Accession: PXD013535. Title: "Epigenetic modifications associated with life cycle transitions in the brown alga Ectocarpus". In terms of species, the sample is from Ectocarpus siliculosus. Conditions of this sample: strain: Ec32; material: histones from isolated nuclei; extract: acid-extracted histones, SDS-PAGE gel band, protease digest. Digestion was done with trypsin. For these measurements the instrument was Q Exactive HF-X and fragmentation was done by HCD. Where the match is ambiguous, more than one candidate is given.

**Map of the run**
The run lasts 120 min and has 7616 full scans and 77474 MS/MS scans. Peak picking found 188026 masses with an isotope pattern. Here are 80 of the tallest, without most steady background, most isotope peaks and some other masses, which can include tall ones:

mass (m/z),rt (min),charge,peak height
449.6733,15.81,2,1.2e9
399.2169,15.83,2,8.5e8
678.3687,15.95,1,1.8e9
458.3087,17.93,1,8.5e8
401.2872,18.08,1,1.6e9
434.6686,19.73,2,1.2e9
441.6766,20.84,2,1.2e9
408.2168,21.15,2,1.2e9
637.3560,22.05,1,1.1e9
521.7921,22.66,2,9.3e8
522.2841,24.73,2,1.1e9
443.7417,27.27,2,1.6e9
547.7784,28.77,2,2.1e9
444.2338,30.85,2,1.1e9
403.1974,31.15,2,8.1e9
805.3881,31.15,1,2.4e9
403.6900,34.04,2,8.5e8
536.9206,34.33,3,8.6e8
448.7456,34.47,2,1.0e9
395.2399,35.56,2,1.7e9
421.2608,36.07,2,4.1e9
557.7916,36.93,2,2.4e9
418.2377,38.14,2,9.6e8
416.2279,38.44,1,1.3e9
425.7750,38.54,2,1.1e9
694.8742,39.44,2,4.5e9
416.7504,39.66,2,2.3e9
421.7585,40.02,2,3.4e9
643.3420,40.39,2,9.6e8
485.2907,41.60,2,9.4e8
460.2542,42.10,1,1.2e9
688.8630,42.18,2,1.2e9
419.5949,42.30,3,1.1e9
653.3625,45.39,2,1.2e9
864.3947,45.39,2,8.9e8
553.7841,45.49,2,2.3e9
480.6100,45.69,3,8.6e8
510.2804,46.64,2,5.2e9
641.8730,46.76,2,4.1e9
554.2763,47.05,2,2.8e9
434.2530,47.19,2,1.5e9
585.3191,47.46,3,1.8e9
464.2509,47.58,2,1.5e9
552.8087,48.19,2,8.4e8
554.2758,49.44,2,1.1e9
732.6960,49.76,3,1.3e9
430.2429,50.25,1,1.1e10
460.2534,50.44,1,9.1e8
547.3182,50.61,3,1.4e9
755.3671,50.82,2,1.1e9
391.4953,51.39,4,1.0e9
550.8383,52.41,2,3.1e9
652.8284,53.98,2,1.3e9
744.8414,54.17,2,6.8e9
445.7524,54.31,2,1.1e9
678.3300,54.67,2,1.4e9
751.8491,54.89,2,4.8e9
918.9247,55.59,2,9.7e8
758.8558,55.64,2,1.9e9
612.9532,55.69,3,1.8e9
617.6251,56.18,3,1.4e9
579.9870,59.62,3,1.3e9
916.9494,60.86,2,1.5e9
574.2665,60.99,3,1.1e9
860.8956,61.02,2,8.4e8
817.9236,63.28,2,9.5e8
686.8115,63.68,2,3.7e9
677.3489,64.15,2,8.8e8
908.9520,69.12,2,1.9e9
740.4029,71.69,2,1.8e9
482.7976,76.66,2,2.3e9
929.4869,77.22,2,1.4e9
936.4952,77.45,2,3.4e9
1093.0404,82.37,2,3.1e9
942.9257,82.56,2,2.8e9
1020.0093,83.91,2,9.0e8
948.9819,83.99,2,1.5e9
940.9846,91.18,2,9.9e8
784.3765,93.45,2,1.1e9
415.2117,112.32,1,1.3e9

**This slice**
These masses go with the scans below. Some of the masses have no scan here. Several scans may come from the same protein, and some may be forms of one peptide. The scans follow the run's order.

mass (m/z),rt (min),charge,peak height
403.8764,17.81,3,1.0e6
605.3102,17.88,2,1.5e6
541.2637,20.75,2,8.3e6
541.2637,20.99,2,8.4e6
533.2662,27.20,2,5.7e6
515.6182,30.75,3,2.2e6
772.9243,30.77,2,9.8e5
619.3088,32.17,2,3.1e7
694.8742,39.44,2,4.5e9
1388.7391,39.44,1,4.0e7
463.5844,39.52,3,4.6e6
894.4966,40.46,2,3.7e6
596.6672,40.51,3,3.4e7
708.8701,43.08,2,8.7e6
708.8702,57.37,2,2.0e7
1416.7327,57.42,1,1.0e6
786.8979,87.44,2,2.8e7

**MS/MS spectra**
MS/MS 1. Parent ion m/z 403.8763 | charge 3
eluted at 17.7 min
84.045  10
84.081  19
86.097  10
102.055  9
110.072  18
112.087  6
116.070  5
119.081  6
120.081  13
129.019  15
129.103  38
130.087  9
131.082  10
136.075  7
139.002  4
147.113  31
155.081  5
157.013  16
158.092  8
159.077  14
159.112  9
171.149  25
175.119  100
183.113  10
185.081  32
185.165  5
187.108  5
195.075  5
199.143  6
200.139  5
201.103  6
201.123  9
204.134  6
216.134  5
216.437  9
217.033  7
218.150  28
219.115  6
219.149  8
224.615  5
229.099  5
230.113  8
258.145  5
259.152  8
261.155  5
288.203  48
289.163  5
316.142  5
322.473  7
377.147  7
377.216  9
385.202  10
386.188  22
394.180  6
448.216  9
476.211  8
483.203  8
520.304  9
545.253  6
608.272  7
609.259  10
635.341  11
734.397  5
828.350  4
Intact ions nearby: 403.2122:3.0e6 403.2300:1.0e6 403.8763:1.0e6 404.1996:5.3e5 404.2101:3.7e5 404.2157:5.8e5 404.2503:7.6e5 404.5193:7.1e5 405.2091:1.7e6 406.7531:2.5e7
Matched peaks:
ion	m/z
y1	147.113
y5	520.304
y6	635.341
y7	734.397
b2	230.113
b3	377.147
b4	476.211
y1-H2O	129.103
y1-NH3	130.087
immonium Q-NH3	84.045
immonium K-NH3	84.081
Leading candidate: TQM(ox)VVDGTSKK
Estimated confidence: good
Protein: Glyceraldehyde-3-phosphate dehydrogenase (GAP, D7FSU9)

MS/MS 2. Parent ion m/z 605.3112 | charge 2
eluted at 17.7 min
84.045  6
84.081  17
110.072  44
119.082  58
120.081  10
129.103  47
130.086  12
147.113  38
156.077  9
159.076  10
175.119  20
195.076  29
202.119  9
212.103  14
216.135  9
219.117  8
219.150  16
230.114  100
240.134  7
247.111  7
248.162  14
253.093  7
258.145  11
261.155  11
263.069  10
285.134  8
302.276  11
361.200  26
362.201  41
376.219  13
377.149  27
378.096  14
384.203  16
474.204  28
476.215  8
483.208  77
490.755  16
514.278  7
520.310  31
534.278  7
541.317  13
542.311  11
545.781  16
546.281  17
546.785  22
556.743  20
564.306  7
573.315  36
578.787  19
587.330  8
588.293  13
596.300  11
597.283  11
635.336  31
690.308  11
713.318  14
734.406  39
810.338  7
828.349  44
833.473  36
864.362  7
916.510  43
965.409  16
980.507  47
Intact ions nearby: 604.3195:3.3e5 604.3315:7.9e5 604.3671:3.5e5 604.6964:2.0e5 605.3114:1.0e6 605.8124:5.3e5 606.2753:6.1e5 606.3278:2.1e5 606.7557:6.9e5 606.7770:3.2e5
Same neutral mass as scan 1, at another charge and at about the same time. Shared peaks include scan 1's b2, b3, b4, y1, y5, y6 and y7.
Matched peaks:
ion	m/z
y1	147.113
y5	520.310
y6	635.336
y7	734.406
y8	833.473
y9	980.507
y9++	490.755
b2	230.114
b3	377.149
b4	476.215
b6	690.308
y1-H2O	129.103
y1-NH3	130.086
y9-CH4SO	916.510
y10-H2O++	545.781
y10-NH3++	546.281
b2-H2O	212.103
a2	202.119
prec-CH4SO++	573.315
prec-H2O++	596.300
immonium Q-NH3	84.045
immonium K-NH3	84.081
y10-NH3++ isotope	546.785
Leading candidate: TQM(ox)VVDGTSKK
Estimated confidence: firm
Protein: Glyceraldehyde-3-phosphate dehydrogenase (GAP, D7FSU9)

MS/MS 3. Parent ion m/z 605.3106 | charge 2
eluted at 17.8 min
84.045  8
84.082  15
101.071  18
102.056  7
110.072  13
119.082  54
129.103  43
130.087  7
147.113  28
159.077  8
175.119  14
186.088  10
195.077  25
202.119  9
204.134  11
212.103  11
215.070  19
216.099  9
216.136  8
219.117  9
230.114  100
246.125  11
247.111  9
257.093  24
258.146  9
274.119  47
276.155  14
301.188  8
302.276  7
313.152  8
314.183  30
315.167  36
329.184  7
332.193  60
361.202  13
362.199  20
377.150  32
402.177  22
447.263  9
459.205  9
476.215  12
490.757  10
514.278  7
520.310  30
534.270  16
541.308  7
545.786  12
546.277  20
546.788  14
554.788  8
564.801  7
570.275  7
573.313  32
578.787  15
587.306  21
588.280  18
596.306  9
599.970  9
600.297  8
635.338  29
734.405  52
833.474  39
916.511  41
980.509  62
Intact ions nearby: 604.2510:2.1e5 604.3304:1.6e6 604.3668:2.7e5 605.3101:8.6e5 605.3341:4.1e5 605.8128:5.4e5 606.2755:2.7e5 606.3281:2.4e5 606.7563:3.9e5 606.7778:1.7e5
The same neutral mass as scan 1, at another charge and at about the same time. Shared peaks include scan 1's b2, b3, b4, y1, y5, y6 and y7.
Matched peaks:
ion	m/z
y1	147.113
y5	520.310
y6	635.338
y7	734.405
y8	833.474
y9	980.509
y9++	490.757
y10++	554.788
b2	230.114
b3	377.150
b4	476.215
y1-H2O	129.103
y1-NH3	130.087
y9-CH4SO	916.511
y10-H2O++	545.786
y10-NH3++	546.277
b2-H2O	212.103
b3-CH4SO	313.152
a2	202.119
prec-CH4SO++	573.313
prec-H2O++	596.306
immonium Q-NH3	84.045
immonium K-NH3	84.082
immonium Q	101.071
Leading candidate: TQM(ox)VVDGTSKK
Estimated confidence: firm
Protein: Glyceraldehyde-3-phosphate dehydrogenase (GAP, D7FSU9)

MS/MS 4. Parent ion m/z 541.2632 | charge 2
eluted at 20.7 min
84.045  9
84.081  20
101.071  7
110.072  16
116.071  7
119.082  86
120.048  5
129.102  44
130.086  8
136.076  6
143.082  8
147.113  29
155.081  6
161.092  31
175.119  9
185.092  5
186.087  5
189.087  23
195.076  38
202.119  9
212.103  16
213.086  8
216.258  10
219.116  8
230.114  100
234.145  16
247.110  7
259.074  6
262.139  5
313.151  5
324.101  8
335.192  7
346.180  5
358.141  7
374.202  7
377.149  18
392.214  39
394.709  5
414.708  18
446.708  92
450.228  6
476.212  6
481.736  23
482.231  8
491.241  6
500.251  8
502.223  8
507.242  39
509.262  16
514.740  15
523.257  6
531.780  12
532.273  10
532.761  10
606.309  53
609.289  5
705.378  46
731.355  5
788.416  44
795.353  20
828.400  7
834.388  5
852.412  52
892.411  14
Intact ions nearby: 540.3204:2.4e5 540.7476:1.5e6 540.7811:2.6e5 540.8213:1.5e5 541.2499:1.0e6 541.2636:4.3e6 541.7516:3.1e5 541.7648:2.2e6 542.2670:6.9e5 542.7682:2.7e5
Relative to scan 3, this peptide measures about 128.09 Da lighter. The peaks in common include scan 3's b2, b3, b4 and y1. Shifted by that mass: that scan's y5 to 392.214 (y4 here), y6 to 507.242 (y5 here), y7 to 606.309 (y6 here), y8 to 705.378 (y7 here), y9 to 852.412 (y8 here).
Matched peaks:
ion	m/z
y1	147.113
y2	234.145
y3	335.192
y4	392.214
y5	507.242
y6	606.309
y7	705.378
y8	852.412
b2	230.114
b3	377.149
b4	476.212
y1-H2O	129.102
y1-NH3	130.086
y4-H2O	374.202
y8-CH4SO	788.416
y9-H2O++	481.736
y9-NH3++	482.231
b2-H2O	212.103
b2-NH3	213.086
b3-CH4SO	313.151
a2	202.119
prec-CH4SO++	509.262
internal TS-CO	161.092
internal TS	189.087
internal M(ox)V-CO	219.116
internal M(ox)V	247.110
internal M(ox)VV	346.180
immonium Q-NH3	84.045
immonium K-NH3	84.081
immonium Q	101.071
Leading candidate: TQM(ox)VVDGTSK
Estimated confidence: firm
Protein: Glyceraldehyde-3-phosphate dehydrogenase (GAP, D7FSU9)

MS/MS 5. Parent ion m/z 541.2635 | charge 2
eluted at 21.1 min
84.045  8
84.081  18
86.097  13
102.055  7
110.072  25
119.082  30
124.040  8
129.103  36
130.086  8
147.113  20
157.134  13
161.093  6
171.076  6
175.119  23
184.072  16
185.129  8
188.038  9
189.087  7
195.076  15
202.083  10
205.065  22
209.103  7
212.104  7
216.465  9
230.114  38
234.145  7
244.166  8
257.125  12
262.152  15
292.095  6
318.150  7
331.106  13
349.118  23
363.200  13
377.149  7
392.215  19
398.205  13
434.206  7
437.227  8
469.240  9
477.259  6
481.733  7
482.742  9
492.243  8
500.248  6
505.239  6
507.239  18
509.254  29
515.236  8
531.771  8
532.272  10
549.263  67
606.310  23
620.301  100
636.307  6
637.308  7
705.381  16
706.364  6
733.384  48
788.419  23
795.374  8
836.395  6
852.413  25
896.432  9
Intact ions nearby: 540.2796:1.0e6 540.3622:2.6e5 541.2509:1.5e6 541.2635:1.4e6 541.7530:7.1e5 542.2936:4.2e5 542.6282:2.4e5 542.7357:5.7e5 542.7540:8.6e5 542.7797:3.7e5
The same precursor as scan 4 and at about the same time. The peaks in common include that scan's b3, y1, y2, y4, y5, y6, y7 and y8.
Matched peaks:
ion	m/z
y1	147.113
y2	234.145
y4	392.215
y5	507.239
y6	606.310
y7	705.381
y8	852.413
b2	230.114
b3	377.149
y1-H2O	129.103
y1-NH3	130.086
y8-CH4SO	788.419
y9-H2O++	481.733
b2-H2O	212.104
immonium Q-NH3	84.045
immonium K-NH3	84.081
Leading candidate: TQM(ox)VVDGTSK
Estimated confidence: firm
Protein: Glyceraldehyde-3-phosphate dehydrogenase (GAP, D7FSU9)

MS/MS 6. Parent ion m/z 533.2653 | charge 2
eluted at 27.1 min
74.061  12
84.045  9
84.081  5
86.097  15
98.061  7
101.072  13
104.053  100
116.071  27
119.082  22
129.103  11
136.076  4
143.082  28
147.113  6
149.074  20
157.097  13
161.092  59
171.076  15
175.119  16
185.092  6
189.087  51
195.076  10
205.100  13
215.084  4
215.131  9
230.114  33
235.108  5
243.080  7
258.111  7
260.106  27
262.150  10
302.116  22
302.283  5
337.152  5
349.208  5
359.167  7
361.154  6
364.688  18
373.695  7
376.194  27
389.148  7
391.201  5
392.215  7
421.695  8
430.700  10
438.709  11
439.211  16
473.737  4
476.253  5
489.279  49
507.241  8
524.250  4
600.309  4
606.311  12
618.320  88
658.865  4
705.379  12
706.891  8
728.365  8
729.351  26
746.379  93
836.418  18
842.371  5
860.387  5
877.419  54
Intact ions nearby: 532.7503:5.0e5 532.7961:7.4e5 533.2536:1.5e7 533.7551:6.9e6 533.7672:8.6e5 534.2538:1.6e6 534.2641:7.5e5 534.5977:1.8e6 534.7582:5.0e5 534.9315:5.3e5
Relative to scan 4, the neutral mass is about 16.00 Da lighter. Shared peaks include that scan's b2, y1, y4, y5, y6 and y7. Shifted by that mass: that scan's b3 to 361.154, y8 to 836.418.
Matched peaks:
ion	m/z
y1	147.113
y4	392.215
y5	507.241
y6	606.311
y7	705.379
y8	836.418
b2	230.114
b3	361.154
y1-H2O	129.103
y9-H2O++	473.737
a1	74.061
immonium Q-NH3	84.045
immonium K-NH3	84.081
immonium Q	101.072
immonium M	104.053
Leading candidate: TQMVVDGTSK
Estimated confidence: good
Protein: Glyceraldehyde-3-phosphate dehydrogenase (GAP, D7FSU9)

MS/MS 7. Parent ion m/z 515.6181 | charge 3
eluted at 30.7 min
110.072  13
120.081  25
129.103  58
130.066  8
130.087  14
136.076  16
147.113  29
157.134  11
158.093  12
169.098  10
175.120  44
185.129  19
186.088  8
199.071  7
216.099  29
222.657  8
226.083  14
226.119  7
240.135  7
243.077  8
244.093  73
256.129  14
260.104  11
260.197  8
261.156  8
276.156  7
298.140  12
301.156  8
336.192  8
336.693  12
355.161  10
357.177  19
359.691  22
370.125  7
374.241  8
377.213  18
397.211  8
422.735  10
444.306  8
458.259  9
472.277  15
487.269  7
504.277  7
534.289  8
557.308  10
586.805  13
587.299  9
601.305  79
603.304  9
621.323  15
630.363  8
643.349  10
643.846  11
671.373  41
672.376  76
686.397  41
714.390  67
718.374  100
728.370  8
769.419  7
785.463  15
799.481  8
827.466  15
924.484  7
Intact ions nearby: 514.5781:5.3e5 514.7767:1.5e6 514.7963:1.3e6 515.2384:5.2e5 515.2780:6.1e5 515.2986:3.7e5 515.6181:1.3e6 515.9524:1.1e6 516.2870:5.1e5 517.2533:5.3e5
Matched peaks:
ion	m/z
y1	147.113
y6	534.289
y7	621.323
y8	718.374
y8++	359.691
b5	487.269
b6	601.305
b6++	301.156
b7	714.390
b8	827.466
y1-H2O	129.103
y1-NH3	130.087
y7-H2O	603.304
a7	686.397
a8	799.481
Leading candidate: RTASANIIPSSTGAAK
Estimated confidence: good
Protein: Glyceraldehyde-3-phosphate dehydrogenase (GAP, D7FSU9)

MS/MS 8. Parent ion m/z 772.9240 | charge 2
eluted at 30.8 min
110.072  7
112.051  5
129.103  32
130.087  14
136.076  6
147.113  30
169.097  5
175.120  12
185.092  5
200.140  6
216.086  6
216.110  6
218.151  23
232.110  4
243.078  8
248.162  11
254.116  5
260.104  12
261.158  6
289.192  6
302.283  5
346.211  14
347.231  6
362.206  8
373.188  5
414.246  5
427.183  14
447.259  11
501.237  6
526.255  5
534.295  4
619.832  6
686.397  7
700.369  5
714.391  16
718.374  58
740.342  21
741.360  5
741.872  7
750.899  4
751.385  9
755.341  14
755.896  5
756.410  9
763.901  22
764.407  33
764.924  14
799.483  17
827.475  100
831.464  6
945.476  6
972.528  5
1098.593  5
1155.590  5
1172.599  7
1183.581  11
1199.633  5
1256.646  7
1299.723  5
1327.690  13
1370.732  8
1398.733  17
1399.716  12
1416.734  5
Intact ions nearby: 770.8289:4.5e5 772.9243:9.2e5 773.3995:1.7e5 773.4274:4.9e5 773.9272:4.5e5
Same neutral mass as scan 7, at another charge and at about the same time. Shared peaks include scan 7's b7, b8, y1, y6 and y8.
Matched peaks:
ion	m/z
y1	147.113
y2	218.151
y3	289.192
y4	346.211
y5	447.259
y6	534.295
y8	718.374
y9	831.464
b7	714.391
b8	827.475
b8++	414.246
b11	1098.593
b12	1199.633
b13	1256.646
b14	1327.690
b15	1398.733
y1-H2O	129.103
y1-NH3	130.087
y2-H2O	200.140
y8-H2O	700.369
y15-H2O	1370.732
b13-H2O++	619.832
a7	686.397
a8	799.483
prec-NH3++	764.407
internal PS	185.092
Leading candidate: RTASANIIPSSTGAAK
Estimated confidence: firm
Protein: Glyceraldehyde-3-phosphate dehydrogenase (GAP, D7FSU9)

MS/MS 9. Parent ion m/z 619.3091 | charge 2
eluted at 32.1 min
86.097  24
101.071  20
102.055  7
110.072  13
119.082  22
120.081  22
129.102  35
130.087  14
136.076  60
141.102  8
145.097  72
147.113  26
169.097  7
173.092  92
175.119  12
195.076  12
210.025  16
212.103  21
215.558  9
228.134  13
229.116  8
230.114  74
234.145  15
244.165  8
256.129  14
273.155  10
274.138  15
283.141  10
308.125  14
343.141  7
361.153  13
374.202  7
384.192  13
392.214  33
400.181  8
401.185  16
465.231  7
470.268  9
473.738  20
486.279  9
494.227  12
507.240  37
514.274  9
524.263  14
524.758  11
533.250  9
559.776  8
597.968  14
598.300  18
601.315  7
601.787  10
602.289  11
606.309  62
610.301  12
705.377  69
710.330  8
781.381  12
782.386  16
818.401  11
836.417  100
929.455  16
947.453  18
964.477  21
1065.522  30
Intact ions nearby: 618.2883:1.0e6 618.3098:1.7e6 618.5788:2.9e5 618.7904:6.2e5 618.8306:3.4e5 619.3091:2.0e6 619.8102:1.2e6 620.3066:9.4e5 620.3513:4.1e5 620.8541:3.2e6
Against scan 6, this peptide measures about 172.09 Da heavier. Shared peaks include that scan's y1, y4, y5, y6, y7 and y8.
Matched peaks:
ion	m/z
y1	147.113
y2	234.145
y4	392.214
y5	507.240
y6	606.309
y7	705.377
y8	836.417
y9	964.477
y10	1065.522
b2	173.092
b3	274.138
y1-H2O	129.102
y1-NH3	130.087
y4-H2O	374.202
y8-H2O	818.401
y9-NH3	947.453
y9-H2O++	473.738
y10-H2O++	524.263
y11-H2O++	559.776
b3-H2O	256.129
b4-H2O	384.192
a2	145.097
prec-H2O++	610.301
internal TQ-H2O	212.103
internal TQ	230.114
internal TQM-H2O	343.141
internal TQM	361.153
immonium Q	101.071
Leading candidate: TATQMVVDGTSK
Estimated confidence: firm
Protein: Glyceraldehyde-3-phosphate dehydrogenase (GAP, D7FSU9)

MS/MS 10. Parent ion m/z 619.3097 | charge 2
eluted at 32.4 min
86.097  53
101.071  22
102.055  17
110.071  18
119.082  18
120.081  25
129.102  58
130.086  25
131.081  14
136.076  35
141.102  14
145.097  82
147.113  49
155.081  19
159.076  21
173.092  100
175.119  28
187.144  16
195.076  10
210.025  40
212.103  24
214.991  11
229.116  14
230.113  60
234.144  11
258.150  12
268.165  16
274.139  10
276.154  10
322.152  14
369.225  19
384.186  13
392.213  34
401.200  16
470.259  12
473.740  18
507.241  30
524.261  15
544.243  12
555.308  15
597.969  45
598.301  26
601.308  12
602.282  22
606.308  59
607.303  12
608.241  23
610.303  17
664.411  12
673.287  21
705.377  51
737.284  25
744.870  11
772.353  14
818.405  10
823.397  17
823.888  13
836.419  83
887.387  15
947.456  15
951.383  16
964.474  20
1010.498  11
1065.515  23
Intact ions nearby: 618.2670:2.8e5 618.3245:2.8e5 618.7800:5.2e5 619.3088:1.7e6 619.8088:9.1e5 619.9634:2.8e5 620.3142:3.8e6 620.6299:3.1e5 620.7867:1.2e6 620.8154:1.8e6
Same precursor as scan 9 and at about the same time. Shared peaks include scan 9's y2, y4, y5, y6, y7, y8, y9 and y10.
Matched peaks:
ion	m/z
y1	147.113
y2	234.144
y4	392.213
y5	507.241
y6	606.308
y7	705.377
y8	836.419
y9	964.474
y10	1065.515
b2	173.092
b3	274.139
y1-H2O	129.102
y1-NH3	130.086
y8-H2O	818.405
y9-NH3	947.456
y9-H2O++	473.740
y10-H2O++	524.261
b2-H2O	155.081
b4-H2O	384.186
a2	145.097
prec-H2O++	610.303
internal GT-CO	131.081
internal GT	159.076
internal TQ-H2O	212.103
internal TQ	230.113
immonium Q	101.071
Leading candidate: TATQMVVDGTSK
Estimated confidence: firm
Protein: Glyceraldehyde-3-phosphate dehydrogenase (GAP, D7FSU9)

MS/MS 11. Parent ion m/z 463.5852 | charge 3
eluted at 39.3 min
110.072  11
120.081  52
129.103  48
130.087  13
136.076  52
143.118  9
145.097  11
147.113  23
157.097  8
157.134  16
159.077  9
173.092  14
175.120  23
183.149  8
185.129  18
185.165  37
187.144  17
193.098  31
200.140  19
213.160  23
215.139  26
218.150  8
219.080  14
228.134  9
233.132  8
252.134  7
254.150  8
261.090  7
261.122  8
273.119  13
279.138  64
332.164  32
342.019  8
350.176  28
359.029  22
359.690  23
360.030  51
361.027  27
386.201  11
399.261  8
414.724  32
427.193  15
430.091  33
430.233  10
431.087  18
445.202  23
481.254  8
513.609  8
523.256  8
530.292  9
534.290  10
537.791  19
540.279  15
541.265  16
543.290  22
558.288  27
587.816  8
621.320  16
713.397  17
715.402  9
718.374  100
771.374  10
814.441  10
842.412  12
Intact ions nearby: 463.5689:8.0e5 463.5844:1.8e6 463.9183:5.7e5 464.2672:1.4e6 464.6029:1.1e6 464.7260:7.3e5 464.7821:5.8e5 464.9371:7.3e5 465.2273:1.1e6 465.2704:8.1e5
Against scan 7, this peptide measures about 156.10 Da lighter. Recurring here: scan 7's y1, y6, y7, y8 and y8++. Shifted by that mass: scan 7's b6 to 445.202 (b5 here), b7 to 558.288 (b6 here).
Matched peaks:
ion	m/z
y1	147.113
y2	218.150
y3++	145.097
y6	534.290
y7	621.320
y8	718.374
y8++	359.690
b2	173.092
b5	445.202
b6	558.288
y1-H2O	129.103
y1-NH3	130.087
y2-H2O	200.140
y5-NH3	430.233
b5-H2O	427.193
b6-H2O	540.279
b6-NH3	541.265
a6	530.292
internal SAN	273.119
internal SANI	386.201
Leading candidate: TASANIIPSSTGAAK
Estimated confidence: firm
Protein: Glyceraldehyde-3-phosphate dehydrogenase (GAP, D7FSU9)

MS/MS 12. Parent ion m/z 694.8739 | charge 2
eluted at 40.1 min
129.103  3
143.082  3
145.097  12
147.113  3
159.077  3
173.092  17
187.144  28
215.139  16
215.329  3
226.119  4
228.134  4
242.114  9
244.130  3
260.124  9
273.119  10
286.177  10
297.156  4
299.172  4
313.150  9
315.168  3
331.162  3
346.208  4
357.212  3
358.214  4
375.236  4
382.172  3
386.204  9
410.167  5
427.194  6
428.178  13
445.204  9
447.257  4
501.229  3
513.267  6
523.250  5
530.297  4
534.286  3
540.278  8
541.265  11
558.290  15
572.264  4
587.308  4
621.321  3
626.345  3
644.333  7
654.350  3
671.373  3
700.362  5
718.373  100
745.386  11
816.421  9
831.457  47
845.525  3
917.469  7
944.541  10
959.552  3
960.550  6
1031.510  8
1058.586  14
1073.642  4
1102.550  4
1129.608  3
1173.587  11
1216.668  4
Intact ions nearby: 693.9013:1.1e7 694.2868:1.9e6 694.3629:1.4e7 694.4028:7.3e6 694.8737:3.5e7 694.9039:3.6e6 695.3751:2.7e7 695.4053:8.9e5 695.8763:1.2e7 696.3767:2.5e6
Same neutral mass as scan 11, in a different charge state. Shared peaks include that scan's b2, b5, b6, y1, y6, y7 and y8.
Matched peaks:
ion	m/z
y1	147.113
y4	346.208
y5	447.257
y6	534.286
y7	621.321
y8	718.373
y9	831.457
y10	944.541
y11	1058.586
b2	173.092
b3	260.124
b4	331.162
b5	445.204
b6	558.290
b7	671.373
y1-H2O	129.103
y8-H2O	700.362
b3-H2O	242.114
b4-H2O	313.150
b5-H2O	427.194
b5-NH3	428.178
b6-H2O	540.278
b6-NH3	541.265
b7-NH3	654.350
a2	145.097
a6	530.297
internal AA	143.082
internal AS	159.077
internal NI	228.134
internal SAN	273.119
internal ANI	299.172
internal SANI	386.204
internal PSSTGA	501.229
Leading candidate: TASANIIPSSTGAAK
Estimated confidence: firm
Protein: Glyceraldehyde-3-phosphate dehydrogenase (GAP, D7FSU9)

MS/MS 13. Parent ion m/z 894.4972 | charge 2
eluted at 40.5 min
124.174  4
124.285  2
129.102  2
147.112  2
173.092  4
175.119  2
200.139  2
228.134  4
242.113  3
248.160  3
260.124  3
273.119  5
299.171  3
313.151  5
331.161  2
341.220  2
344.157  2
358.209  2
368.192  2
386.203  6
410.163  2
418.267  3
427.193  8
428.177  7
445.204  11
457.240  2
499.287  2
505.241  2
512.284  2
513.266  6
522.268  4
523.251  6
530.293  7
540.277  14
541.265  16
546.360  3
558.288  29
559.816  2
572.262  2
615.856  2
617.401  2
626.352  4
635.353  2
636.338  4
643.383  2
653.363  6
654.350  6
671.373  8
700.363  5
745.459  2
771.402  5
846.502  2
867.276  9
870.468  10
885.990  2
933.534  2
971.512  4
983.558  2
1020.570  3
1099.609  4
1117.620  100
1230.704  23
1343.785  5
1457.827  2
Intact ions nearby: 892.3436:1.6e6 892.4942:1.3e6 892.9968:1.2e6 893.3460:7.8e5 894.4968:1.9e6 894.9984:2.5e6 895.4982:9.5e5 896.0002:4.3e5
Relative to scan 11, this peptide measures about 399.25 Da heavier. The peaks in common include that scan's b2, b5, b6 and y1. Shifted by that mass: that scan's y2 to 617.401 (y6 here), y6 to 933.534 (y10 here), y7 to 1020.570 (y11 here), y8 to 1117.620 (y12 here).
Matched peaks:
ion	m/z
y1	147.112
y2	248.160
y4	418.267
y5	546.360
y6	617.401
y8	745.459
y9	846.502
y10	933.534
y11	1020.570
y12	1117.620
y13	1230.704
y13++	615.856
y14	1343.785
y15	1457.827
b2	173.092
b3	260.124
b4	331.161
b5	445.204
b6	558.288
b7	671.373
y1-H2O	129.102
y12-H2O	1099.609
b3-H2O	242.113
b4-H2O	313.151
b5-H2O	427.193
b5-NH3	428.177
b6-H2O	540.277
b6-NH3	541.265
b7-H2O	653.363
b7-NH3	654.350
a6	530.293
prec-NH3++	885.990
internal AK	200.139
internal NI	228.134
internal SAN	273.119
internal ANI	299.171
internal NII	341.220
internal ASAN	344.157
internal SANI	386.203
Leading candidate: TASANIIPSSTGAAKAVTK
Estimated confidence: firm
Protein: Glyceraldehyde-3-phosphate dehydrogenase (GAP, D7FSU9)

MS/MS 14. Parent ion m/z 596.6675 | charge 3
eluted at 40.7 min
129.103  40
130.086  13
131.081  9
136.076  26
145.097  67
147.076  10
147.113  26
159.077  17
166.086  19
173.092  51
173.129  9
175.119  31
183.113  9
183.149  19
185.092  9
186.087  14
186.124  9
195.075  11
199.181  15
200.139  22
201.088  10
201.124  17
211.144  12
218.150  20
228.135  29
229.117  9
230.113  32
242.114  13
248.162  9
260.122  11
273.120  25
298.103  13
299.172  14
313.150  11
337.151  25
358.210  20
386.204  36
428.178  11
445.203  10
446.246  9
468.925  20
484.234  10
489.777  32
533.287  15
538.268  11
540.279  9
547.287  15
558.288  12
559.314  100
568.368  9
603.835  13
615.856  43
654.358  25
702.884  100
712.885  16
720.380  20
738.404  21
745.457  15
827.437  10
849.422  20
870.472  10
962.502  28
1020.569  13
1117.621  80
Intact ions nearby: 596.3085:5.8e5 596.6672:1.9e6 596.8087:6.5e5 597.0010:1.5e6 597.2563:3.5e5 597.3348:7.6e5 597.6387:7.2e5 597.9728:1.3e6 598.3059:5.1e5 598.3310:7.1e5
Same neutral mass as scan 13, at another charge and at about the same time. The peaks in common include that scan's b5, b6, y1, y2, y8, y11, y12 and y13++.
Matched peaks:
ion	m/z
y1	147.113
y2	248.162
y8	745.457
y11	1020.569
y12	1117.621
y12++	559.314
y13++	615.856
b2	173.092
b3	260.122
b5	445.203
b6	558.288
y1-H2O	129.103
y1-NH3	130.086
y4-NH3++	201.124
b3-H2O	242.114
b4-H2O	313.150
b5-NH3	428.178
b6-H2O	540.279
a2	145.097
internal ASA	230.113
internal SAN	273.120
internal ANI	299.172
internal SANI	386.204
Leading candidate: TASANIIPSSTGAAKAVTK
Estimated confidence: firm
Protein: Glyceraldehyde-3-phosphate dehydrogenase (GAP, D7FSU9)

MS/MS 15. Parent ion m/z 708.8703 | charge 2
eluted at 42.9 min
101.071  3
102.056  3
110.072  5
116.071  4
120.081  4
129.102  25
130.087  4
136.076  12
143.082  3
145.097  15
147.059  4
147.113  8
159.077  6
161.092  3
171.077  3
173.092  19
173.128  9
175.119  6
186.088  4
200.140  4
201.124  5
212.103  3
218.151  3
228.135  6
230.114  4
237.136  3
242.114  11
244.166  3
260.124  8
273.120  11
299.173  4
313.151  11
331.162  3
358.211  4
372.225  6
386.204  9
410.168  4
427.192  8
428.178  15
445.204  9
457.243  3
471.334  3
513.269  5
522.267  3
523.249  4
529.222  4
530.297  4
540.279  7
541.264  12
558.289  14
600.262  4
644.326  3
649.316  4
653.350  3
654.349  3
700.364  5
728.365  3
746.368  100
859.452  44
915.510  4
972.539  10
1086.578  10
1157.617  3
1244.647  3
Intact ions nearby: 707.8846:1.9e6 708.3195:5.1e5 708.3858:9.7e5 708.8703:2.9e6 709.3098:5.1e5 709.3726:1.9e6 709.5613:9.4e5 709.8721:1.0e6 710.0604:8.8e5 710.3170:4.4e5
Matched peaks:
ion	m/z
y1	147.113
y2	218.151
y7	649.316
y8	746.368
y9	859.452
y10	972.539
y11	1086.578
y12	1157.617
y13	1244.647
b2	173.092
b3	260.124
b4	331.162
b5	445.204
b6	558.289
y1-H2O	129.102
y1-NH3	130.087
y2-H2O	200.140
y2-NH3	201.124
y8-H2O	728.365
b3-H2O	242.114
b4-H2O	313.151
b5-H2O	427.192
b5-NH3	428.178
b6-H2O	540.279
b6-NH3	541.264
b7-NH3	654.349
a2	145.097
a6	530.297
prec-NH3++	700.364
internal AA	143.082
internal AS	159.077
internal AN	186.088
internal ASA-H2O	212.103
internal NI	228.135
internal ASA	230.114
internal SAN	273.120
internal ANI	299.173
internal SANI	386.204
internal PSS(fo)TGA	529.222
Leading candidate: TASANIIPSS(fo)TGAAK
Estimated confidence: speculative
Competing matches: TASANIIPS(fo)STGAAK (speculative); TASANIIPSST(fo)GAAK (speculative)
Protein: Glyceraldehyde-3-phosphate dehydrogenase (GAP, D7FSU9)

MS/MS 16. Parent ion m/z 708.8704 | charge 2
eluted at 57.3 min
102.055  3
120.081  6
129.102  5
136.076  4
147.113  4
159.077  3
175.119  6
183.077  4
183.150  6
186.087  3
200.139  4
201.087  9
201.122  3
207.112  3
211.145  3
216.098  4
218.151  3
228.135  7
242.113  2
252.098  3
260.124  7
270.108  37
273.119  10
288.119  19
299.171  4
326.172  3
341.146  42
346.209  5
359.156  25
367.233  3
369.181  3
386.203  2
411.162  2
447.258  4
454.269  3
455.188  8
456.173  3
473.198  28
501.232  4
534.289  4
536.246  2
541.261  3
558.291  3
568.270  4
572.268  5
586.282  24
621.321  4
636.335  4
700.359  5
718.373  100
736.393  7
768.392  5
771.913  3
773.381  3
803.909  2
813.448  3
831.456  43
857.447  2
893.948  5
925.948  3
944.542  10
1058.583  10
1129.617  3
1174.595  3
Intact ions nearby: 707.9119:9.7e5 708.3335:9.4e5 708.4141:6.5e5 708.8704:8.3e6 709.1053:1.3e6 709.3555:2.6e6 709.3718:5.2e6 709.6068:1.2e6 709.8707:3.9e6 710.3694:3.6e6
Against scan 11, the neutral mass is about 27.99 Da heavier. Recurring here: scan 11's y1, y2, y6, y7 and y8. Shifted by that mass: that scan's b2 to 201.087, b5 to 473.198, b6 to 586.282.
Matched peaks:
ion	m/z
y1	147.113
y2	218.151
y4	346.209
y5	447.258
y6	534.289
y7	621.321
y8	718.373
y9	831.456
y10	944.542
y11	1058.583
y12	1129.617
b2	201.087
b3	288.119
b4	359.156
b5	473.198
b6	586.282
y1-H2O	129.102
y2-H2O	200.139
y2-NH3	201.122
y9-H2O	813.448
b2-H2O	183.077
b3-H2O	270.108
b4-H2O	341.146
b5-H2O	455.188
b5-NH3	456.173
b6-H2O	568.270
a1	102.055
a3	260.124
a6	558.291
prec-NH3++	700.359
internal AS	159.077
internal IP-CO	183.150
internal AN	186.087
internal IP	211.145
internal NI	228.135
internal SAN	273.119
internal ANI	299.171
internal SANI	386.203
internal PSSTGA	501.232
Leading candidate: (fo)-TASANIIPSSTGAAK
Estimated confidence: good
Protein: Glyceraldehyde-3-phosphate dehydrogenase (GAP, D7FSU9)

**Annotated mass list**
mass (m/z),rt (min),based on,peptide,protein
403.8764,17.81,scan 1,TQM(ox)VVDGTSKK,GAP
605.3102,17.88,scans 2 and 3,TQM(ox)VVDGTSKK,GAP
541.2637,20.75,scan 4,TQM(ox)VVDGTSK,GAP
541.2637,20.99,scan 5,TQM(ox)VVDGTSK,GAP
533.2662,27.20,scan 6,TQMVVDGTSK,GAP
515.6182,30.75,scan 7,RTASANIIPSSTGAAK,GAP
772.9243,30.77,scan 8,RTASANIIPSSTGAAK,GAP
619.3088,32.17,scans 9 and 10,TATQMVVDGTSK,GAP
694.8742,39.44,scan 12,TASANIIPSSTGAAK,GAP
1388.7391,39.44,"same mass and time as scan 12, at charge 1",TASANIIPSSTGAAK,GAP
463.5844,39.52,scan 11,TASANIIPSSTGAAK,GAP
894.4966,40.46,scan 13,TASANIIPSSTGAAKAVTK,GAP
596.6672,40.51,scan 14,TASANIIPSSTGAAKAVTK,GAP
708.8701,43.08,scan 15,TASANIIPSS(fo)TGAAK (site uncertain),GAP
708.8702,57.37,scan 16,(fo)-TASANIIPSSTGAAK,GAP
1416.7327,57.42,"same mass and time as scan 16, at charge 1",(fo)-TASANIIPSSTGAAK,GAP
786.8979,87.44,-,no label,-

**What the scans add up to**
- Scans 1, 2, 3, 4, 5, 6, 7, 8, 9, 10, 11, 12, 13, 14, 15 and 16: 6 peptides of Glyceraldehyde-3-phosphate dehydrogenase (GAP, D7FSU9). These scans cover residues 224-236 and 242-261 of its 385 residues.